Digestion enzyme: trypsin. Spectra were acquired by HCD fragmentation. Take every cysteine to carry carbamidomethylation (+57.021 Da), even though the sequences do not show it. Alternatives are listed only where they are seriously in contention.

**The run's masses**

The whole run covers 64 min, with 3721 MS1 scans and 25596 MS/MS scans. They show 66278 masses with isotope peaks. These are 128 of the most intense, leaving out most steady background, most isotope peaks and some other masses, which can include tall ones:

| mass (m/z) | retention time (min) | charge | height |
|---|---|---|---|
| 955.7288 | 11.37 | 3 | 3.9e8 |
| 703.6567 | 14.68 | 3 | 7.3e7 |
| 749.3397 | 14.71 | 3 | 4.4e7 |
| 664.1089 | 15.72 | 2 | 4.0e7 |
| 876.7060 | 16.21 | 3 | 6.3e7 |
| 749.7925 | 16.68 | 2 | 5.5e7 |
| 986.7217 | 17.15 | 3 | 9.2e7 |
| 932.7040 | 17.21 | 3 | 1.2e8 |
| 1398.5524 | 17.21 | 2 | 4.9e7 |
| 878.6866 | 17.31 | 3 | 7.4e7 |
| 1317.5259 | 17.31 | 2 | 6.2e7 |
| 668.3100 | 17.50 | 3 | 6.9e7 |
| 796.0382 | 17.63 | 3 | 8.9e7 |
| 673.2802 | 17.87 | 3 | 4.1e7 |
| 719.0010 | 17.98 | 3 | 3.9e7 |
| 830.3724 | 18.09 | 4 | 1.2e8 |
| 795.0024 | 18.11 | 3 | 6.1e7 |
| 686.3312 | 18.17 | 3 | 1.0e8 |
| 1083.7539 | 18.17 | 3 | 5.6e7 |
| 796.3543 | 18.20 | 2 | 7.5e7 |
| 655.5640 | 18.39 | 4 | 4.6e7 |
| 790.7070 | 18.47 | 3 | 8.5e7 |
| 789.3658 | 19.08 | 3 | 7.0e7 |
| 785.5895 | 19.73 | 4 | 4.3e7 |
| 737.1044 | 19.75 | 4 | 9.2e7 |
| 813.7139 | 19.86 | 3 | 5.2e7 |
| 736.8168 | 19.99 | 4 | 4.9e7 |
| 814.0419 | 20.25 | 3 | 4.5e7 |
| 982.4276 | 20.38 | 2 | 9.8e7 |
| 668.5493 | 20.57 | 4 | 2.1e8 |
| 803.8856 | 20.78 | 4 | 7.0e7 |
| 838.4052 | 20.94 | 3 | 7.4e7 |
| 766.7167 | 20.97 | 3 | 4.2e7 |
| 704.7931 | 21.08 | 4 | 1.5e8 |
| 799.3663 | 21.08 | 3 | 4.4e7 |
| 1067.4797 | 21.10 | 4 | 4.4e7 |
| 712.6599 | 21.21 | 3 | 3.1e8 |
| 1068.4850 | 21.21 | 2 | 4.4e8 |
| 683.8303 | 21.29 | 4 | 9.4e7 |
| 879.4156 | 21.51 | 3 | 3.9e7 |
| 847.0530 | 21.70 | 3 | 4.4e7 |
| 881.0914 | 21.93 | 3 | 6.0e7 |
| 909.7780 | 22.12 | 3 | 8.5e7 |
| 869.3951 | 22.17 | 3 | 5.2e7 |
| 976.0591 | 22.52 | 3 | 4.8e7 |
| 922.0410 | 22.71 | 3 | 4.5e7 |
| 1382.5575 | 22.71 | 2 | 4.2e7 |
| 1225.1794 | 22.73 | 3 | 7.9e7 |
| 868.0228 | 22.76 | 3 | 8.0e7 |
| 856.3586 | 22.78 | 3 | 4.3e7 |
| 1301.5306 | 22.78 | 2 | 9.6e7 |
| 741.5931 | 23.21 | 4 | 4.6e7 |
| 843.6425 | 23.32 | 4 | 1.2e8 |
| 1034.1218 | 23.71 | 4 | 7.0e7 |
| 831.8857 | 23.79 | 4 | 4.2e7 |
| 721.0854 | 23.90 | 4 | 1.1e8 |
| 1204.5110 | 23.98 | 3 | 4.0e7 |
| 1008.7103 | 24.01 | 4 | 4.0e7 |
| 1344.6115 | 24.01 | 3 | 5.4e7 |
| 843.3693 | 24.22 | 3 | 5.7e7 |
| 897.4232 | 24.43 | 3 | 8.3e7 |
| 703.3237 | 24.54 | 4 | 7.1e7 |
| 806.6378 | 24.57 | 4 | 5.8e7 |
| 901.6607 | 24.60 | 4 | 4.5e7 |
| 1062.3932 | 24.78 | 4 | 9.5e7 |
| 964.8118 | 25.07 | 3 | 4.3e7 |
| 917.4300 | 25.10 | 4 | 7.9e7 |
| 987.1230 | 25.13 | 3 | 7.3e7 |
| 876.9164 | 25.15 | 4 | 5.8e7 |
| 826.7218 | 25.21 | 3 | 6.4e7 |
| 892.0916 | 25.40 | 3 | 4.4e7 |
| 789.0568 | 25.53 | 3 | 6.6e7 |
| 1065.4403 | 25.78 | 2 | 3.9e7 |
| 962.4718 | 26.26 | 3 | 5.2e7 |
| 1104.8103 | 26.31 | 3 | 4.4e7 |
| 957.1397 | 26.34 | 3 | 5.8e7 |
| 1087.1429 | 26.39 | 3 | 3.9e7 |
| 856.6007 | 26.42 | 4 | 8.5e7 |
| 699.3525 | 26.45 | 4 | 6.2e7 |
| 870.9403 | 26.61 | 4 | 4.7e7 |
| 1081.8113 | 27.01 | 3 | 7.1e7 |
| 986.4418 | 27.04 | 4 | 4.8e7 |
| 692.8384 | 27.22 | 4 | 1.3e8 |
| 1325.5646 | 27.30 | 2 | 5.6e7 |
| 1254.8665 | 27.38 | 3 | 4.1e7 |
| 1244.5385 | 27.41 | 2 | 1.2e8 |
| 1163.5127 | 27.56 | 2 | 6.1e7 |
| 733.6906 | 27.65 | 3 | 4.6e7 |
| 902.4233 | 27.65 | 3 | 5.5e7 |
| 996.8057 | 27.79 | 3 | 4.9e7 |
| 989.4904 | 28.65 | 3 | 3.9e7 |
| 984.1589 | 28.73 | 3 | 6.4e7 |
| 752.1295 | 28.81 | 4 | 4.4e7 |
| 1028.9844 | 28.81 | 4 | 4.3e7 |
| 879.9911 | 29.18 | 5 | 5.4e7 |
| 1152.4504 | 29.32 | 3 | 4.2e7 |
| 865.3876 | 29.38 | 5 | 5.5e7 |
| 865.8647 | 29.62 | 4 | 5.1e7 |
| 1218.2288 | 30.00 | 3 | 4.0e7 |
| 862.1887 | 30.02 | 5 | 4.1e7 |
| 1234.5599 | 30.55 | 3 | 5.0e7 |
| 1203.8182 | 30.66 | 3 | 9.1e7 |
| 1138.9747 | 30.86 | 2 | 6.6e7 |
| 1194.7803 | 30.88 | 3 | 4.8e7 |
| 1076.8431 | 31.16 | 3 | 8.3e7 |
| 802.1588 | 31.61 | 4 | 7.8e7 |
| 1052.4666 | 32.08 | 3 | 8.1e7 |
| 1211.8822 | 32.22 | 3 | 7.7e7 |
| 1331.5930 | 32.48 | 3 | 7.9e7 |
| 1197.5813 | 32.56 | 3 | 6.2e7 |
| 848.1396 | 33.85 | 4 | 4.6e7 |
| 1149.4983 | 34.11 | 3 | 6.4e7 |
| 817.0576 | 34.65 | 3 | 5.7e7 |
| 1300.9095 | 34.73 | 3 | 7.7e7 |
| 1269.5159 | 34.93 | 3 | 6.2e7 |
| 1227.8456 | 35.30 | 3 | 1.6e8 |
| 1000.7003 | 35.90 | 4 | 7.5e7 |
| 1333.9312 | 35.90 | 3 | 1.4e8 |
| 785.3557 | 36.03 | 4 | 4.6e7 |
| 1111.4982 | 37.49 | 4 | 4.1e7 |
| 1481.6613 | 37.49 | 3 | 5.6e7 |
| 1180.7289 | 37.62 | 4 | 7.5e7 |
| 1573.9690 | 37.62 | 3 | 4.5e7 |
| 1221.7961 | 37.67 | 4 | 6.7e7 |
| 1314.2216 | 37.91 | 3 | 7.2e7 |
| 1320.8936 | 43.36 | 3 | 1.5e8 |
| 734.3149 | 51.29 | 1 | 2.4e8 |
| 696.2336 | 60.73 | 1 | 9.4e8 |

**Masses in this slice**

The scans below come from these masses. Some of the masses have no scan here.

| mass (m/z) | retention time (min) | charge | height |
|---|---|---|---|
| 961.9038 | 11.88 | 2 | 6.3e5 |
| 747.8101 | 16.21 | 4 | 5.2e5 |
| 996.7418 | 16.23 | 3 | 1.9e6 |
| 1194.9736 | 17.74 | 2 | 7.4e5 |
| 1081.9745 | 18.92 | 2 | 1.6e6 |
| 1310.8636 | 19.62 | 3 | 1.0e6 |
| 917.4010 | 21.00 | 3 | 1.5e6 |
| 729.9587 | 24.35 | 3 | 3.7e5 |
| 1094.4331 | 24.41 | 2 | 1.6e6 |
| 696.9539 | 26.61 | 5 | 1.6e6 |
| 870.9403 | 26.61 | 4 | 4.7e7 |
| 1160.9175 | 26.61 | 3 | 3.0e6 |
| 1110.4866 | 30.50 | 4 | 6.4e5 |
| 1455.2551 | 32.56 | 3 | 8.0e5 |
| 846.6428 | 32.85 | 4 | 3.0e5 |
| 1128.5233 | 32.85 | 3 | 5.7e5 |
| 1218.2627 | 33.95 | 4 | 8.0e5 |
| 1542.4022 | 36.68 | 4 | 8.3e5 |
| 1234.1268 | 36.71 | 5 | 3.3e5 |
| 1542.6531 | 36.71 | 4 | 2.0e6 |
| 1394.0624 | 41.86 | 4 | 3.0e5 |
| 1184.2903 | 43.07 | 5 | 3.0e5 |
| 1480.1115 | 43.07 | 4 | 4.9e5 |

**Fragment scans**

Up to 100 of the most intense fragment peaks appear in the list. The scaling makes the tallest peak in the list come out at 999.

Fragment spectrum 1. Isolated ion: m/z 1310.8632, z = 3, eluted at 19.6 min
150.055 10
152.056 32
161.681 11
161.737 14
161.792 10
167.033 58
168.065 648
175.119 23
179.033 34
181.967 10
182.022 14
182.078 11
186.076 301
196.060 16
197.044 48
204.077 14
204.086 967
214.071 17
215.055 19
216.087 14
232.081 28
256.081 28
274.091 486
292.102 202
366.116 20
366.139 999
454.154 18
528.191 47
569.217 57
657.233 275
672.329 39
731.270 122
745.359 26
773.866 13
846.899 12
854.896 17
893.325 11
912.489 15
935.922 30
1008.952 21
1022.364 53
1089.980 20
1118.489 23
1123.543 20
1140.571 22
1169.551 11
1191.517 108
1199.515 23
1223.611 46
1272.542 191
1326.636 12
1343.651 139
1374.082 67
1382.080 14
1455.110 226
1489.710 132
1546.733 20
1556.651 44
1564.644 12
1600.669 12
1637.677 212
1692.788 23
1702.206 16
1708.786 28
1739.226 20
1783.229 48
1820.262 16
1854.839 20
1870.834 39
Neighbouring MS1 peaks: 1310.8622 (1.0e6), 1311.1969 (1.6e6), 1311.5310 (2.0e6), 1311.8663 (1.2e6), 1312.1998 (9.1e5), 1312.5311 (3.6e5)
Fragment matches: 168.065 [HexNAc-2H2O]; 175.119 [y1]; 186.076 [HexNAc-H2O]; 204.086 [HexNAc]; 274.091 [NeuAc-H2O]; 292.102 [NeuAc]; 366.139 [HexHexNAc]; 528.191 [Hex2HexNAc]; 657.233 [HexHexNAcNeuAc]; 672.329 [Y1++]; 745.359 [Y1+Fuc++]; 773.866 [Y2++]; 846.899 [Y2+Fuc++]; 854.896 [Y3++]; 912.489 [y8]; 935.922 [Y4++]; 1140.571 [Y0]; 1343.651 [Y1]; 1489.710 [Y1+Fuc]; 1546.733 [Y2]; 1692.788 [Y2+Fuc]; 1708.786 [Y3]; 1870.834 [Y4]
Candidates:
1) NN(HexNAc6Hex7Fuc1NeuAc1)HTASILDR (90%)

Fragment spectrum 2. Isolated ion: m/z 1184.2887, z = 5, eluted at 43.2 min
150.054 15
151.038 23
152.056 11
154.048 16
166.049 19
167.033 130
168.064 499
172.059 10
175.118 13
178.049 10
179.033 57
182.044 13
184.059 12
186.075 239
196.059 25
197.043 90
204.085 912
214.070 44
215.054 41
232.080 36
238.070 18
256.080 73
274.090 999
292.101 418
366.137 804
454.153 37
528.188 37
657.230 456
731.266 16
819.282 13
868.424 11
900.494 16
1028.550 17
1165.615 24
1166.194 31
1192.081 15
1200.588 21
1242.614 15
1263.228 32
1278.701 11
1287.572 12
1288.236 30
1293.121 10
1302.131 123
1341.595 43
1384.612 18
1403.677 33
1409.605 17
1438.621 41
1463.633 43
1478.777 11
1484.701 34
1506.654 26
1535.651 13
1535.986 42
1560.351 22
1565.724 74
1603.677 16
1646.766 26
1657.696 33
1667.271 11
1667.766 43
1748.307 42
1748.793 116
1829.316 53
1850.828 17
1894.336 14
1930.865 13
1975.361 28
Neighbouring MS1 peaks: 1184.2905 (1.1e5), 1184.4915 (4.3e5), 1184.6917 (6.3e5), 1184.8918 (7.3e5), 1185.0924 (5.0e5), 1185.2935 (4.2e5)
Fragment matches: 168.064 [HexNAc-2H2O]; 175.118 [y1]; 186.075 [HexNAc-H2O]; 204.085 [HexNAc]; 274.090 [NeuAc-H2O]; 292.101 [NeuAc]; 366.137 [HexHexNAc]; 528.188 [Hex2HexNAc]; 657.230 [HexHexNAcNeuAc]; 868.424 [Y1+++]; 900.494 [y7]; 1028.550 [y8]; 1165.615 [y9]; 1200.588 [Y0++]; 1278.701 [y10]; 1302.131 [Y1++]; 1403.677 [Y2++]; 1478.777 [y12]; 1484.701 [Y3++]; 1565.724 [Y4++]
Candidates:
1) FN(HexNAc6Hex7NeuAc4)LTETSEAEIHQSFQHLLR (90%)

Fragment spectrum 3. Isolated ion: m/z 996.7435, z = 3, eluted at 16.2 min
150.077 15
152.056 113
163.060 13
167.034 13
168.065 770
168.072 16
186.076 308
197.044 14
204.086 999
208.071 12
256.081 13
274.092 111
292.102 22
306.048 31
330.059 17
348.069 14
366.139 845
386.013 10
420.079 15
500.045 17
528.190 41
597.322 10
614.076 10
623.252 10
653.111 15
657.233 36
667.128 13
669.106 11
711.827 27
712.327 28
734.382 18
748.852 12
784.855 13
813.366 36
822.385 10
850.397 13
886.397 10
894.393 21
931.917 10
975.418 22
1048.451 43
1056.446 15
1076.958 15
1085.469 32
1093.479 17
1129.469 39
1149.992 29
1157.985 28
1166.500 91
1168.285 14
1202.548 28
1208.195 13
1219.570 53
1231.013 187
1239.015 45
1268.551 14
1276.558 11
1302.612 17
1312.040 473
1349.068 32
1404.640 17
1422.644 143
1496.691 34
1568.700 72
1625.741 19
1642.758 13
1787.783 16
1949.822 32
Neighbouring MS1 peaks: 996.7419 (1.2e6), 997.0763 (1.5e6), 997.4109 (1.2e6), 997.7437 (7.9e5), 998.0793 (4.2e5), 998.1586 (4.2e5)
Fragment matches: 168.065 [HexNAc-2H2O]; 186.076 [HexNAc-H2O]; 204.086 [HexNAc]; 366.139 [HexHexNAc]; 528.190 [Hex2HexNAc]; 597.322 [y5]; 623.252 [b5]; 711.827 [Y1++]; 712.327 [Y1++ 13C]; 734.382 [y6]; 784.855 [Y1+Fuc++]; 813.366 [Y2++]; 886.397 [Y2+Fuc++]; 894.393 [Y3++]; 975.418 [Y4++]; 1056.446 [b9-NH3]; 1219.570 [Y0]; 1422.644 [Y1]; 1568.700 [Y1+Fuc]; 1625.741 [Y2]; 1787.783 [Y3]; 1949.822 [Y4]
Candidates:
1) ENQNHSYSLK plus an N-glycan near 1769 Da; its composition is open (90%)

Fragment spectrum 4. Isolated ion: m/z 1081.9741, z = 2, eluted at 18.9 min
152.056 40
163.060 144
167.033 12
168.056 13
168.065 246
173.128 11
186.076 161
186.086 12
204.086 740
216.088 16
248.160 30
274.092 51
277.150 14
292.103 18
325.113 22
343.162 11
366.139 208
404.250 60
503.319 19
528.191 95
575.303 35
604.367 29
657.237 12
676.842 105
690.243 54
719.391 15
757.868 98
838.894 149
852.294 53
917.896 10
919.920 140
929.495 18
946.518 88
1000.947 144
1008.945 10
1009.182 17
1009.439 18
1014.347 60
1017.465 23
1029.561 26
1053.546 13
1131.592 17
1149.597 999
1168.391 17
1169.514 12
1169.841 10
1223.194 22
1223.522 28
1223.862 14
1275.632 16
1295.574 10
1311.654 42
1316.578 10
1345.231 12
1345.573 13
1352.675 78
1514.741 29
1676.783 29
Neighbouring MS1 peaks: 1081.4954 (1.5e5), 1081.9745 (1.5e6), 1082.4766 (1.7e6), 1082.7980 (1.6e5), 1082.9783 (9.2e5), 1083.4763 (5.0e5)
Fragment matches: 168.065 [HexNAc-2H2O]; 186.076 [HexNAc-H2O]; 204.086 [HexNAc]; 248.160 [y2]; 343.162 [b3]; 366.139 [HexHexNAc]; 404.250 [y4]; 503.319 [y5]; 528.191 [Hex2HexNAc]; 575.303 [Y1++]; 604.367 [y6]; 676.842 [Y2++]; 719.391 [y7]; 757.868 [Y3++]; 838.894 [Y4++]; 919.920 [Y5++]; 946.518 [Y0]; 1149.597 [Y1]; 1352.675 [Y2]; 1514.741 [Y3]; 1676.783 [Y4]
Candidates:
1) LNDTVGVTK plus an N-glycan near 1216 Da; its composition is open (90%)

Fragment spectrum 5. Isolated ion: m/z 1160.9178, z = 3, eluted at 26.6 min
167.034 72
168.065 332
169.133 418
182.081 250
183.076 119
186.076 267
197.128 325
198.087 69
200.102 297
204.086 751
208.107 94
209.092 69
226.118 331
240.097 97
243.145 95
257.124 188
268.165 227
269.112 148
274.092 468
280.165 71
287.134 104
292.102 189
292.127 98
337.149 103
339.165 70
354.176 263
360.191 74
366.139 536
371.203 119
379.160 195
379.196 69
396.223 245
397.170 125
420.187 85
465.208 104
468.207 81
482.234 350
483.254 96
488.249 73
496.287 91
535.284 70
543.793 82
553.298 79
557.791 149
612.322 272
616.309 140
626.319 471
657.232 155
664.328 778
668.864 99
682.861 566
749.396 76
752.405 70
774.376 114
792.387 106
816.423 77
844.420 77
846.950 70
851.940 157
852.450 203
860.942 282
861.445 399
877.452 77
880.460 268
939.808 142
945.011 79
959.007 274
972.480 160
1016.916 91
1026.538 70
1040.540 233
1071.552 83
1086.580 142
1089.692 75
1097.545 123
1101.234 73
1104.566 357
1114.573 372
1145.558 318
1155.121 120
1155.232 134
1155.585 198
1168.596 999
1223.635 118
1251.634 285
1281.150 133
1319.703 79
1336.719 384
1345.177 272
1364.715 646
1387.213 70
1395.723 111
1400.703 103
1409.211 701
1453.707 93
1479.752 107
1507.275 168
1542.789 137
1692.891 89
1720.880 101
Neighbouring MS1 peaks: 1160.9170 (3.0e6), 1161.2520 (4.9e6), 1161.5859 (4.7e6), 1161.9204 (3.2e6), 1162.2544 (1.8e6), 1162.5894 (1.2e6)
Fragment matches: 169.133 [internal PV-CO]; 182.081 [y1]; 197.128 [internal PV]; 200.102 [internal AQ]; 226.118 [internal QP]; 257.124 [internal QQ]; 268.165 [internal APV]; 269.112 [y2]; 287.134 [internal AQS]; 292.127 [internal YQ]; 354.176 [internal QQP]; 360.191 [internal PVY]; 379.160 [y3-H2O]; 396.223 [internal QPVA]; 397.170 [y3]; 420.187 [internal YQQ]; 468.207 [y4]; 482.234 [internal QQQP]; 483.254 [internal PVAQS]; 488.249 [internal PVYQ]; 496.287 [b4]; 553.298 [internal PTSAPV]; 557.791 [b9++]; 616.309 [internal PVYQQ]; 626.319 [b10++]; 664.328 [y6]; 682.861 [b11++]; 752.405 [b6]; 774.376 [y7-H2O]; 792.387 [y7]; 816.423 [b14-H2O++]; 851.940 [b15-H2O++]; 852.450 [b15-H2O++ 13C]; 860.942 [b15++]; 861.445 [b15++ 13C]; 880.460 [b7]; 959.007 [b17++]; 1040.540 [b18++]; 1086.580 [a9]; 1097.545 [b9-NH3]; 1104.566 [b19++]; 1114.573 [b9]; 1145.558 [y10]; 1155.232 [parent-NH3+++]; 1168.596 [b20++]; 1223.635 [a10]; 1251.634 [b10]; 1281.150 [b22++]; 1336.719 [a11]; 1345.177 [b23++]; 1364.715 [b11]; 1400.703 [b24-NH3++]; 1409.211 [b24++]; 1507.275 [b26++]; 1542.789 [b27++]; 1692.891 [a15]; 1720.880 [b15]
Candidates:
1) RPLEQQQPHHIPTSAPVYQQPQQQPVAQSY (99%)

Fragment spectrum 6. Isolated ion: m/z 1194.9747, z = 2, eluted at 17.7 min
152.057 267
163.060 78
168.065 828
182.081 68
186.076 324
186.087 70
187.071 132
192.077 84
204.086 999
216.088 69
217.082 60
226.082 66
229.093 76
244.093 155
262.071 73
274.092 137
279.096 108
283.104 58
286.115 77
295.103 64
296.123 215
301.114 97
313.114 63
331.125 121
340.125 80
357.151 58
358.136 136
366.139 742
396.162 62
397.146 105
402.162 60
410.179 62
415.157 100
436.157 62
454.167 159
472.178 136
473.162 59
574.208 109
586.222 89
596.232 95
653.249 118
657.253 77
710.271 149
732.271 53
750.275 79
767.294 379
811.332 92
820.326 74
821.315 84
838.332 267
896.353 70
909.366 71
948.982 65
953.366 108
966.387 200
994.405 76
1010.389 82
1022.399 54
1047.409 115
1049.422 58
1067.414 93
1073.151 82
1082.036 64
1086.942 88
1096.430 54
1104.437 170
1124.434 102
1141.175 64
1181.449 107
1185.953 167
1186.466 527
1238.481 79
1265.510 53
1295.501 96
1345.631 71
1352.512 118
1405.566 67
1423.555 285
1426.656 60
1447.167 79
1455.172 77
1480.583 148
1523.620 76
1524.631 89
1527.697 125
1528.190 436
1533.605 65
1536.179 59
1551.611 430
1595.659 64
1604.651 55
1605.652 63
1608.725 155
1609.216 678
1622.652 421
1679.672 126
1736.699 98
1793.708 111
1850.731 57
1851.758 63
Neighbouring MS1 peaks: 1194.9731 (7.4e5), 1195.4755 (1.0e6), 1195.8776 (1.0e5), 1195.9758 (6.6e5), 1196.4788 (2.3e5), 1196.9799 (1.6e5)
Fragment matches: 182.081 [y1]; 186.087 [internal NA]; 187.071 [internal GE]; 217.082 [b2]; 229.093 [internal GGGG]; 244.093 [internal DQ]; 279.096 [y2-NH3]; 296.123 [y2]; 301.114 [internal DNA]; 313.114 [b3-H2O]; 331.125 [b3]; 358.136 [internal DNAG]; 402.162 [b4]; 574.208 [b6]; 596.232 [y6]; 653.249 [y7]; 710.271 [y8]; 732.271 [b19-NH3++]; 750.275 [y9-NH3]; 767.294 [y9]; 820.326 [y10-H2O]; 821.315 [b8-H2O]; 838.332 [y10]; 896.353 [b9]; 909.366 [y11]; 953.366 [b10]; 966.387 [y12]; 994.405 [y26++]; 1010.389 [b11]; 1047.409 [b28++]; 1067.414 [b12]; 1086.942 [y28++]; 1104.437 [b29++]; 1124.434 [b13]; 1181.449 [b14]; 1185.953 [parent-H2O++]; 1186.466 [parent-NH3++]; 1238.481 [b15]; 1265.510 [y17]; 1295.501 [b16]; 1352.512 [b17]; 1405.566 [b18-H2O]; 1423.555 [b18]; 1480.583 [b19]; 1523.620 [a20]; 1524.631 [a20 13C]; 1533.605 [b20-H2O]; 1551.611 [b20]; 1604.651 [b21-H2O]; 1605.652 [b21-H2O 13C]; 1622.652 [b21]; 1679.672 [b22]; 1736.699 [b23]; 1793.708 [b24]; 1850.731 [b25]
Candidates:
1) TDNAGDQHGGGGGGGGGAGAAGGGGGGENY (99%)

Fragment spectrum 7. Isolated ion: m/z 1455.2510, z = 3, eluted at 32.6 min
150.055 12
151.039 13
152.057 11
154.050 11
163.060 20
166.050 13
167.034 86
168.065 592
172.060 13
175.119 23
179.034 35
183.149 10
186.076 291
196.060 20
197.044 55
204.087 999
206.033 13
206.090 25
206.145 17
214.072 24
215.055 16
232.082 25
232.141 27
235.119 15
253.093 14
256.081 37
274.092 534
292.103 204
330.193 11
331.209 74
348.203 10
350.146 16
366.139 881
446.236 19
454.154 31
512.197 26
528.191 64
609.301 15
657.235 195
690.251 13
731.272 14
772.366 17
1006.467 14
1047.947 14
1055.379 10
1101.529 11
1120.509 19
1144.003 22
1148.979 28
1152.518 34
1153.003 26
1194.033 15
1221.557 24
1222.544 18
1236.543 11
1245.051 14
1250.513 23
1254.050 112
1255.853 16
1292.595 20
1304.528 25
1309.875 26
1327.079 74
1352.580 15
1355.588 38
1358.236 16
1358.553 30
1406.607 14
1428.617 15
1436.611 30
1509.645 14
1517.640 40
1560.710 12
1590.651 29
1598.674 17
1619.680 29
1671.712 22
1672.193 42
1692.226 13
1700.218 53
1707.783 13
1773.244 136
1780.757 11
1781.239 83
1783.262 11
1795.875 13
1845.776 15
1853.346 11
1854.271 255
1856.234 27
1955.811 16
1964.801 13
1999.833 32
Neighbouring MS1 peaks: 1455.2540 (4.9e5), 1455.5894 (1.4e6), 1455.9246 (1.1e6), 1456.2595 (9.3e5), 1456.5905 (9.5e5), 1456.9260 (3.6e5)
Fragment matches: 168.065 [HexNAc-2H2O]; 175.119 [y1]; 183.149 [a2]; 186.076 [HexNAc-H2O]; 204.087 [HexNAc]; 232.141 [y2]; 235.119 [internal PH]; 253.093 [internal HD]; 274.092 [NeuAc-H2O]; 292.103 [NeuAc]; 330.193 [b3-H2O]; 331.209 [y3]; 348.203 [b3]; 350.146 [internal PHD]; 366.139 [HexHexNAc]; 446.236 [y4]; 512.197 [HexHexNAcFuc]; 528.191 [Hex2HexNAc]; 609.301 [y5]; 657.235 [HexHexNAcNeuAc]; 772.366 [y6]; 1006.467 [y8]; 1120.509 [y9]; 1152.518 [Y0++]; 1221.557 [y10]; 1254.050 [Y1++]; 1292.595 [y11]; 1327.079 [Y1+Fuc++]; 1355.588 [Y2++]; 1428.617 [Y2+Fuc++]; 1436.611 [Y3++]; 1598.674 [Y5++]; 1955.811 [b16-H2O]
Candidates:
1) LPHDCFQN(HexNAc4Hex5Fuc1NeuAc1)ATNSFYYDVGR (90%)

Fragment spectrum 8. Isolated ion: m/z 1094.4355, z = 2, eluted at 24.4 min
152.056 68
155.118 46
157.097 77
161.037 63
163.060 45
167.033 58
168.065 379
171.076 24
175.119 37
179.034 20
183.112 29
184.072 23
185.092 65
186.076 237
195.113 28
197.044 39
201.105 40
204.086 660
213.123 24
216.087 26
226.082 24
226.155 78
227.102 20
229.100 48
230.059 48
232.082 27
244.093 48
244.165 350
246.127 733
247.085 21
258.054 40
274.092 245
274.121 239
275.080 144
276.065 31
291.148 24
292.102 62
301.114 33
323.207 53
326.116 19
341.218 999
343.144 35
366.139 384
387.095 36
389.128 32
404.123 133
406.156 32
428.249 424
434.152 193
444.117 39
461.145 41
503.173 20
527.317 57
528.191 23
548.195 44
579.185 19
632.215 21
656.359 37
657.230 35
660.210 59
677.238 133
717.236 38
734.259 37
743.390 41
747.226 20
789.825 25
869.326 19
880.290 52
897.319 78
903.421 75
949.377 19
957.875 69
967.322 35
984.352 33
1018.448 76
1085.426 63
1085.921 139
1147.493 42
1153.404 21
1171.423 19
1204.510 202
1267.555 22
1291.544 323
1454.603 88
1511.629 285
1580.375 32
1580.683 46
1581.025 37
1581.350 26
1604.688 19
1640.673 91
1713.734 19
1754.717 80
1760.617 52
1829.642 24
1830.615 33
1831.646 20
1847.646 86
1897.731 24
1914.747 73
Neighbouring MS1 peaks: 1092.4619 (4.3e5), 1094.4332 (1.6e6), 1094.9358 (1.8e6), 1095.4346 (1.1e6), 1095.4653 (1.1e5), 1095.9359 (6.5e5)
Fragment matches: 157.097 [internal SP-CO]; 185.092 [internal SP]; 195.113 [internal PP]; 226.082 [internal NE-H2O]; 226.155 [y2-H2O]; 244.093 [internal NE]; 244.165 [y2]; 246.127 [a2]; 247.085 [internal CN-CO]; 274.121 [b2]; 275.080 [internal CN]; 276.065 [internal DC]; 301.114 [internal NEG]; 323.207 [y3-H2O]; 341.218 [y3]; 389.128 [internal SGED]; 404.123 [internal CNE]; 406.156 [a3]; 428.249 [y4]; 434.152 [b3]; 461.145 [internal CNEG]; 527.317 [y5]; 548.195 [b4]; 656.359 [y6]; 660.210 [b5-NH3]; 677.238 [b5]; 717.236 [b6-NH3]; 734.259 [b6]; 743.390 [y7]; 869.326 [a7]; 880.290 [b7-NH3]; 897.319 [b7]; 903.421 [y8]; 957.875 [y17++]; 967.322 [b8-NH3]; 984.352 [b8]; 1018.448 [y9]; 1085.426 [parent-H2O++]; 1085.921 [parent-NH3++]; 1147.493 [y10]; 1204.510 [y11]; 1291.544 [y12]; 1454.603 [y13]; 1511.629 [y14]; 1640.673 [y15]; 1754.717 [y16]; 1760.617 [b15]; 1829.642 [b16-H2O]; 1830.615 [b16-NH3]; 1847.646 [b16]; 1897.731 [y17-NH3]; 1914.747 [y17]
Candidates:
1) CICNEGYSGEDCSEVSPPK (99%)

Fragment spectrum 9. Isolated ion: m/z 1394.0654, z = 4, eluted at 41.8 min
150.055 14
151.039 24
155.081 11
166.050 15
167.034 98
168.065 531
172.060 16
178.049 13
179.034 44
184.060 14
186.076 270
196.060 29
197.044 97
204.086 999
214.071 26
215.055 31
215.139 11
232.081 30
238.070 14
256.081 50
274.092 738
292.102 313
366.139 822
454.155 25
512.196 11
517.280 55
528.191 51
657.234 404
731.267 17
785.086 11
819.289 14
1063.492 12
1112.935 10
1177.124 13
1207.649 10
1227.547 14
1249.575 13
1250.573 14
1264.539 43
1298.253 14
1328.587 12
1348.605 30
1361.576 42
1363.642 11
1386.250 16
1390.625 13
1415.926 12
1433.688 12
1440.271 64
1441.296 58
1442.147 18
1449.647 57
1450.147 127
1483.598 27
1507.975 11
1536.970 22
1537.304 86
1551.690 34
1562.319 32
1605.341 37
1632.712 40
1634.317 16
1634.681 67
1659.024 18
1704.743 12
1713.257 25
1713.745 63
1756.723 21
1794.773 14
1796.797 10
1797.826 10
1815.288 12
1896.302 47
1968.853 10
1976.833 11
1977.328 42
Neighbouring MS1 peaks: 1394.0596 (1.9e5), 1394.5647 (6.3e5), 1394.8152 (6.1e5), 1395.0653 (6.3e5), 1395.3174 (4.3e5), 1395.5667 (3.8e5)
Fragment matches: 155.081 [internal PG]; 168.065 [HexNAc-2H2O]; 186.076 [HexNAc-H2O]; 204.086 [HexNAc]; 215.139 [a2]; 274.092 [NeuAc-H2O]; 292.102 [NeuAc]; 366.139 [HexHexNAc]; 512.196 [HexHexNAcFuc]; 517.280 [y4]; 528.191 [Hex2HexNAc]; 657.234 [HexHexNAcNeuAc]; 1063.492 [y8]; 1249.575 [y9]; 1250.573 [y9 13C]; 1433.688 [y11]; 1449.647 [Y1++]; 1450.147 [Y1++ 13C]; 1632.712 [b14]; 1713.257 [Y4++]; 1713.745 [Y4++ 13C]; 1796.797 [y14]
Candidates:
1) ELPGVCN(HexNAc5Hex7Fuc1NeuAc2)ETMMALWEECKPCLK (90%)

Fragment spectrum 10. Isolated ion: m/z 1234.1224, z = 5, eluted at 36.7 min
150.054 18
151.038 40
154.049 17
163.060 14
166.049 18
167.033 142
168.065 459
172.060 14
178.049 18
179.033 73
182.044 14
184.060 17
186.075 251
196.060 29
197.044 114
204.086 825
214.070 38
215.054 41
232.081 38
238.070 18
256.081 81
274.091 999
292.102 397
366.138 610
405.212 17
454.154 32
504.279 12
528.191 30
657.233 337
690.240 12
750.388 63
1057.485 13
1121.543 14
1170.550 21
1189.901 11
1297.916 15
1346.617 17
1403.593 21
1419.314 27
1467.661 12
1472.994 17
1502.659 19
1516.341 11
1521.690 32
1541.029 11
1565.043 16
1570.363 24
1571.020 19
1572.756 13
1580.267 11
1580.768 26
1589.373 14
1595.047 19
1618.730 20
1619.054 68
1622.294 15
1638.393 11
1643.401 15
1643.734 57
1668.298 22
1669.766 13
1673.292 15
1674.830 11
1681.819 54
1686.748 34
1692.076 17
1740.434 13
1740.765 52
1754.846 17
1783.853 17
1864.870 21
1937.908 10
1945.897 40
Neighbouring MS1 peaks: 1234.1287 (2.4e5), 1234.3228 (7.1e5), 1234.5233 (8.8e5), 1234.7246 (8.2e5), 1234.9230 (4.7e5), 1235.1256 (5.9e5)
Fragment matches: 168.065 [HexNAc-2H2O]; 186.075 [HexNAc-H2O]; 204.086 [HexNAc]; 274.091 [NeuAc-H2O]; 292.102 [NeuAc]; 366.138 [HexHexNAc]; 405.212 [b3]; 504.279 [b4]; 528.191 [Hex2HexNAc]; 657.233 [HexHexNAcNeuAc]; 750.388 [y7]; 1057.485 [y9]; 1121.543 [Y1+++]; 1403.593 [y13]; 1502.659 [y14]; 1580.267 [Y0++]; 1580.768 [Y0++ 13C]; 1681.819 [Y1++]; 1754.846 [Y1+Fuc++]; 1783.853 [y17-H2O]
Candidates:
1) YIQVVYLHNNN(HexNAc5Hex6Fuc1NeuAc3)ISVVGSSDFCPPGHNTK (90%)

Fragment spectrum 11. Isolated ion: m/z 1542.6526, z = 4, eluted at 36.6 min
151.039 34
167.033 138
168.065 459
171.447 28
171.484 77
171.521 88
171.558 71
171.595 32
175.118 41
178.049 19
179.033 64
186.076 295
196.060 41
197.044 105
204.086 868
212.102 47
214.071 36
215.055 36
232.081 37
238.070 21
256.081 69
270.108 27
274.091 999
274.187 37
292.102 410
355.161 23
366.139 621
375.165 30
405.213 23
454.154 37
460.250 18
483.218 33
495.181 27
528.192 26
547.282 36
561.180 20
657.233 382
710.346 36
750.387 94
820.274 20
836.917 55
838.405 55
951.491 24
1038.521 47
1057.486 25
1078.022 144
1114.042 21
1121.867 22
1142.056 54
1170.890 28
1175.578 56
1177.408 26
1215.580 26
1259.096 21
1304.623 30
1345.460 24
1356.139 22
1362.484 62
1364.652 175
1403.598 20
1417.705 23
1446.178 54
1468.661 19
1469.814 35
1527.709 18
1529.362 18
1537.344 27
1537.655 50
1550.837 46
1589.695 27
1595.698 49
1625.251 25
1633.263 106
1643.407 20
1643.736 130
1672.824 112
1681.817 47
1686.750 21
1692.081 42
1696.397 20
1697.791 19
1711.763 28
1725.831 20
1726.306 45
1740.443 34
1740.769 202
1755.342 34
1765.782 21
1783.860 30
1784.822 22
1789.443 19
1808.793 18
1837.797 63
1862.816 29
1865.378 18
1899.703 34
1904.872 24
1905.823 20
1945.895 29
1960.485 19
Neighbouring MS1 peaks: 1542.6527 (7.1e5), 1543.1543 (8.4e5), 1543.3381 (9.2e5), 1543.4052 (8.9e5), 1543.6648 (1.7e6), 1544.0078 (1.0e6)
Fragment matches: none made
Candidates: unknown

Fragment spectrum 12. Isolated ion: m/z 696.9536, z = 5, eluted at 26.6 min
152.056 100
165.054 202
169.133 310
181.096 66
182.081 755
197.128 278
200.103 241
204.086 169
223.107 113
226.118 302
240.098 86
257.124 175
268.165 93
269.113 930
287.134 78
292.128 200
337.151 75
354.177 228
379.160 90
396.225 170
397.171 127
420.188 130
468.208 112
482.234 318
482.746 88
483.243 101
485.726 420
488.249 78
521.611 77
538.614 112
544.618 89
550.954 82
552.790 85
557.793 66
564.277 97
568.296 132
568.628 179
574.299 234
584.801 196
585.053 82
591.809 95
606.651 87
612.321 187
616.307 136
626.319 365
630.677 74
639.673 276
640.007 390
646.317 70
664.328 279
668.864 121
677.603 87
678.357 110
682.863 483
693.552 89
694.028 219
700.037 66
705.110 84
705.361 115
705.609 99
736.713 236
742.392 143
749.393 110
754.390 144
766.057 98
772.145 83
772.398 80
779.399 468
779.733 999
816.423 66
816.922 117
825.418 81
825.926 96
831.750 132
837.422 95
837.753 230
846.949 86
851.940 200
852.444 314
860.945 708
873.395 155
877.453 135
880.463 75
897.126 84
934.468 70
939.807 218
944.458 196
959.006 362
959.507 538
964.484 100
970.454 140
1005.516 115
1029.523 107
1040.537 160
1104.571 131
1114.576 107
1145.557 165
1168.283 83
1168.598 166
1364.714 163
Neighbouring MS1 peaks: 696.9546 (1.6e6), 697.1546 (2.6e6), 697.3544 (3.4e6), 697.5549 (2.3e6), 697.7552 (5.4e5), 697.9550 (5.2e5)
The same neutral mass as scan 5, at another charge and at about the same time. Recurring here: scan 5's b19++, b20++, y1, y2, y3, y4, y6 and y10.
Fragment matches: 169.133 [internal PV-CO]; 182.081 [y1]; 197.128 [internal PV]; 200.103 [internal AQ]; 226.118 [internal QP]; 257.124 [internal QQ]; 268.165 [internal APV]; 269.113 [y2]; 287.134 [internal AQS]; 292.128 [internal YQ]; 354.177 [internal QQP]; 379.160 [y3-H2O]; 396.225 [internal QPVA]; 397.171 [y3]; 420.188 [internal YQQ]; 468.208 [y4]; 482.234 [internal QQQP]; 488.249 [internal PVYQ]; 521.611 [b13+++]; 557.793 [b9++]; 574.299 [b15+++]; 606.651 [b16+++]; 616.307 [internal PVYQQ]; 626.319 [b10++]; 639.673 [b17+++]; 640.007 [b17+++ 13C]; 646.317 [y6-H2O]; 664.328 [y6]; 678.357 [internal PQQQPV]; 682.863 [b11++]; 693.552 [parent-NH3^5]; 694.028 [b18+++]; 736.713 [b19+++]; 779.399 [b20+++]; 779.733 [b20+++ 13C]; 816.423 [b14-H2O++]; 816.922 [b14-H2O++ 13C]; 851.940 [b15-H2O++]; 852.444 [b15-H2O++ 13C]; 860.945 [b15++]; 880.463 [b7]; 897.126 [b23+++]; 939.807 [b24+++]; 959.006 [b17++]; 959.507 [b8-H2O]; 1040.537 [b18++]; 1104.571 [b19++]; 1114.576 [b9]; 1145.557 [y10]; 1168.598 [b20++]; 1364.714 [b11]
Candidates:
1) RPLEQQQPHHIPTSAPVYQQPQQQPVAQSY (99%)

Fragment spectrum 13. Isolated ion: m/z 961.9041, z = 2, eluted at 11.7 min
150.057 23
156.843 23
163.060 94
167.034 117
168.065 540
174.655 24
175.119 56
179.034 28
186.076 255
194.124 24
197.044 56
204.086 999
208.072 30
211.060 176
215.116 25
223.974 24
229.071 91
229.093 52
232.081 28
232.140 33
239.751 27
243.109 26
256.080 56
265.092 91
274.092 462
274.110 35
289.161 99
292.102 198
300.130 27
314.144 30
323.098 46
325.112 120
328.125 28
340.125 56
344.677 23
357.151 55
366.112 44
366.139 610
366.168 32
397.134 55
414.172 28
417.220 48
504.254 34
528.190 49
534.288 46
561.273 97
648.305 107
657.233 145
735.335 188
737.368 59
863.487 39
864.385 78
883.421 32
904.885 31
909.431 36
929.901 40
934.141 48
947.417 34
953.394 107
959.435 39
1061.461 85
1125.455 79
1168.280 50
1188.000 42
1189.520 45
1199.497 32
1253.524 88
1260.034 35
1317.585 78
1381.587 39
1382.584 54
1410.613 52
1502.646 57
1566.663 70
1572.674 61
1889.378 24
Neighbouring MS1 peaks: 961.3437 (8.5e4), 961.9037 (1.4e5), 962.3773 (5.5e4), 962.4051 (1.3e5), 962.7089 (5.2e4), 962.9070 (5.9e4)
Fragment matches: 175.119 [y1]; 215.116 [y2-NH3]; 229.093 [b2]; 232.140 [y2]; 289.161 [y3]; 340.125 [b3-NH3]; 357.151 [b3]; 414.172 [b4]; 417.220 [y4]; 504.254 [y5]; 561.273 [y6]; 648.305 [y7]; 735.335 [y8]; 864.385 [y9]; 904.885 [y17++]; 929.901 [parent-CH4SO++]; 947.417 [y10-CH4SO]; 953.394 [parent-NH3++]; 1061.461 [y11-CH4SO]; 1125.455 [y11]; 1189.520 [y12-CH4SO]; 1253.524 [y12]; 1317.585 [y13-CH4SO]; 1381.587 [y13]; 1382.584 [y13 13C]; 1566.663 [y15]
Candidates:
1) NNQGQQQNM(ox)ESSGSQGGR (99%)

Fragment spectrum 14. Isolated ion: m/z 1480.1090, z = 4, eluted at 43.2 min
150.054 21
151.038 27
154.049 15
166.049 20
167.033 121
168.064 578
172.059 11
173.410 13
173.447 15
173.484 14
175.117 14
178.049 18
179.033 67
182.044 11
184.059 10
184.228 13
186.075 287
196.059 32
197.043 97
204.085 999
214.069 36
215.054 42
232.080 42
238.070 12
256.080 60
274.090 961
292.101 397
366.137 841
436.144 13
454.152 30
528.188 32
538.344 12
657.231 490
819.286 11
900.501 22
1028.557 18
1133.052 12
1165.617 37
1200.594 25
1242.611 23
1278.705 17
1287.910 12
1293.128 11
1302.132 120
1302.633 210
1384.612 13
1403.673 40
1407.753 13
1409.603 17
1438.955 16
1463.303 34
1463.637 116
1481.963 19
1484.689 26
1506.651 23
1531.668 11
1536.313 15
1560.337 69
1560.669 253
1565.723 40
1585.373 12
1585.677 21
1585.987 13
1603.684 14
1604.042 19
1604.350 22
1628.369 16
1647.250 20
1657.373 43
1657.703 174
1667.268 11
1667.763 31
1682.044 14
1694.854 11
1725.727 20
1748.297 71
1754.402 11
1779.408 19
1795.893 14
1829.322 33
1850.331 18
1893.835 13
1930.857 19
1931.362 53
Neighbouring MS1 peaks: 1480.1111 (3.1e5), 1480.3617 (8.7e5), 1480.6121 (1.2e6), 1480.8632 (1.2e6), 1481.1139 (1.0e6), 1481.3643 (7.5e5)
Fragment matches: 168.064 [HexNAc-2H2O]; 175.117 [y1]; 186.075 [HexNAc-H2O]; 204.085 [HexNAc]; 274.090 [NeuAc-H2O]; 292.101 [NeuAc]; 366.137 [HexHexNAc]; 528.188 [Hex2HexNAc]; 538.344 [y4]; 657.231 [HexHexNAcNeuAc]; 900.501 [y7]; 1028.557 [y8]; 1165.617 [y9]; 1200.594 [Y0++]; 1278.705 [y10]; 1302.132 [Y1++]; 1302.633 [Y1++ 13C]; 1403.673 [Y2++]; 1407.753 [y11]; 1484.689 [Y3++]; 1565.723 [Y4++]; 1694.854 [y14]; 1795.893 [y15]
Candidates:
1) FN(HexNAc6Hex7NeuAc4)LTETSEAEIHQSFQHLLR (90%)

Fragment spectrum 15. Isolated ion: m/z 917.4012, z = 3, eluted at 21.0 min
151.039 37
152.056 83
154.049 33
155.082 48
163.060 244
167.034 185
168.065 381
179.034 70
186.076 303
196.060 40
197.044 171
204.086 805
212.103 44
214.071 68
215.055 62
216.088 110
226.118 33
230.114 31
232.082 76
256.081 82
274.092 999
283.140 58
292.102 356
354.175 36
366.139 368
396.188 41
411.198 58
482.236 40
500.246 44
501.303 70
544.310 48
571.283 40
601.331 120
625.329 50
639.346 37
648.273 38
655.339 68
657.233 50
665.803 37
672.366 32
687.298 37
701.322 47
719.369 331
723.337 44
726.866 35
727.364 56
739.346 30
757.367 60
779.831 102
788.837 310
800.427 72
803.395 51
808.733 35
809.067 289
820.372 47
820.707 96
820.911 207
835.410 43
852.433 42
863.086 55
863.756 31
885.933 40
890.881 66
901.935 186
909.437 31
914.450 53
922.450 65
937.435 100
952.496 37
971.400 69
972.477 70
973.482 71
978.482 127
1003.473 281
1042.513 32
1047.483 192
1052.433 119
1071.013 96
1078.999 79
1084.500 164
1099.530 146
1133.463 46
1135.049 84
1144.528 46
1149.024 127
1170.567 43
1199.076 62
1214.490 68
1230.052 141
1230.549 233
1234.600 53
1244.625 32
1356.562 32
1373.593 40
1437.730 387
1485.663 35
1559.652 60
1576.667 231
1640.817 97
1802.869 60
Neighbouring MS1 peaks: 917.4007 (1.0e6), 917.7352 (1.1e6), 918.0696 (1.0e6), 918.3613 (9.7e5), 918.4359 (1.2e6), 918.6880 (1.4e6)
Fragment matches: none made
Candidates: none found

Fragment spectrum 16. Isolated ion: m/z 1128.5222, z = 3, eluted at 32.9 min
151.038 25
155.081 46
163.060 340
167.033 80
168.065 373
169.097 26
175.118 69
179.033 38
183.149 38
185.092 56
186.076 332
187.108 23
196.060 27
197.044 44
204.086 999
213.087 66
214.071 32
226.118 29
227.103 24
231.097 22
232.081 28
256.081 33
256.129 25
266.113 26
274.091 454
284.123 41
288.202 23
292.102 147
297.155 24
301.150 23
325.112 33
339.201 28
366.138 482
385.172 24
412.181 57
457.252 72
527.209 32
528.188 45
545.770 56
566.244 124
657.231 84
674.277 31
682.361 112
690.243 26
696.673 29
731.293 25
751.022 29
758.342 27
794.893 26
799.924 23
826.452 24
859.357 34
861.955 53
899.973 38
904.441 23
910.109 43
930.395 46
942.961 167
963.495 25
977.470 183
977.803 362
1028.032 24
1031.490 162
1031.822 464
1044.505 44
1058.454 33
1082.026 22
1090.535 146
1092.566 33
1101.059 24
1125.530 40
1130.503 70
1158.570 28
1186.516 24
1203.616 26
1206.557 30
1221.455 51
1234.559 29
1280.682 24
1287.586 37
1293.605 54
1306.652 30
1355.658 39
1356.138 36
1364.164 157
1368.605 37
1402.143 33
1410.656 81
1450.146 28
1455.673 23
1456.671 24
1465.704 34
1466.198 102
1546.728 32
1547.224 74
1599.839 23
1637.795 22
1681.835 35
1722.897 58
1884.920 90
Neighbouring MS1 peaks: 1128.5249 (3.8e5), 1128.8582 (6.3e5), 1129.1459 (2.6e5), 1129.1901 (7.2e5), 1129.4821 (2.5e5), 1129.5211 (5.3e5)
Fragment matches: 155.081 [internal GP]; 168.065 [HexNAc-2H2O]; 169.097 [internal PA]; 175.118 [y1]; 185.092 [a2]; 186.076 [HexNAc-H2O]; 204.086 [HexNAc]; 213.087 [b2]; 226.118 [internal PQ]; 256.129 [a3]; 266.113 [b3-H2O]; 274.091 [NeuAc-H2O]; 284.123 [b3]; 292.102 [NeuAc]; 297.155 [internal PAQ]; 339.201 [internal AGPL]; 366.138 [HexHexNAc]; 412.181 [b4]; 457.252 [y4]; 527.209 [b5]; 545.770 [y10++]; 657.231 [HexHexNAcNeuAc]; 674.277 [b6]; 682.361 [y6]; 731.293 [b7]; 799.924 [y16++]; 859.357 [b8]; 861.955 [y18-H2O++]; 930.395 [b9]; 977.470 [Y1+++]; 977.803 [Y1+++ 13C]; 1058.454 [b11]; 1090.535 [y10]; 1101.059 [y23++]; 1158.570 [y24++]; 1186.516 [b13]; 1203.616 [y11]; 1306.652 [y27++]; 1364.164 [Y0++]; 1465.704 [Y1++]; 1466.198 [Y1++ 13C]; 1637.795 [b18]; 1722.897 [y18-H2O]
Candidates:
1) DPAQDFGQAGAAGPLGAIPSSHPQPANR + O-linked sugar of composition HexNAc1Hex1NeuAc1 (+656.228 Da) (site open) (90%)

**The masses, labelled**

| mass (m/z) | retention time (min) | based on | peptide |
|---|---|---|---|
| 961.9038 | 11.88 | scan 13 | NNQGQQQNM(ox)ESSGSQGGR |
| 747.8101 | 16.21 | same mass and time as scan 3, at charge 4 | ENQNHSYSLK, glycosylated (about 1769 Da of glycan, composition uncertain) |
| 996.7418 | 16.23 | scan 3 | ENQNHSYSLK, glycosylated (about 1769 Da of glycan, composition uncertain) |
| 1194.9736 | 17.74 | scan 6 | TDNAGDQHGGGGGGGGGAGAAGGGGGGENY |
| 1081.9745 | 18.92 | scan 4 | LNDTVGVTK carrying about 1216 Da of N-glycan of unsettled composition |
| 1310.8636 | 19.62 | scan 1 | NN(HexNAc6Hex7Fuc1NeuAc1)HTASILDR |
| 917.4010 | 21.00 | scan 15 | unlabelled |
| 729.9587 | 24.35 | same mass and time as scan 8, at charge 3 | CICNEGYSGEDCSEVSPPK |
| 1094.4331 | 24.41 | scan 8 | CICNEGYSGEDCSEVSPPK |
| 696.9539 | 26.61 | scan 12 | RPLEQQQPHHIPTSAPVYQQPQQQPVAQSY |
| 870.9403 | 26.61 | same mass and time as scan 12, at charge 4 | RPLEQQQPHHIPTSAPVYQQPQQQPVAQSY |
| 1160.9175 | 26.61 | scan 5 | RPLEQQQPHHIPTSAPVYQQPQQQPVAQSY |
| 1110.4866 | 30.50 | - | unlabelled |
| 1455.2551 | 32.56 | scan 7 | LPHDCFQN(HexNAc4Hex5Fuc1NeuAc1)ATNSFYYDVGR |
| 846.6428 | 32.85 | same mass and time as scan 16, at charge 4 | DPAQDFGQAGAAGPLGAIPSSHPQPANR + O-linked sugar of composition HexNAc1Hex1NeuAc1 (+656.228 Da) (site open) |
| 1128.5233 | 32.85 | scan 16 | DPAQDFGQAGAAGPLGAIPSSHPQPANR + O-linked sugar of composition HexNAc1Hex1NeuAc1 (+656.228 Da) (site open) |
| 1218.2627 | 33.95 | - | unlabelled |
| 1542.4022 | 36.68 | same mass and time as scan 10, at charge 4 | YIQVVYLHNNN(HexNAc5Hex6Fuc1NeuAc3)ISVVGSSDFCPPGHNTK |
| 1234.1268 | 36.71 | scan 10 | YIQVVYLHNNN(HexNAc5Hex6Fuc1NeuAc3)ISVVGSSDFCPPGHNTK |
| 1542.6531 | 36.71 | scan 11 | unlabelled |
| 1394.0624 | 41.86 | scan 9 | ELPGVCN(HexNAc5Hex7Fuc1NeuAc2)ETMMALWEECKPCLK |
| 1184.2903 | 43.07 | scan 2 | FN(HexNAc6Hex7NeuAc4)LTETSEAEIHQSFQHLLR |
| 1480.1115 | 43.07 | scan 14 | FN(HexNAc6Hex7NeuAc4)LTETSEAEIHQSFQHLLR |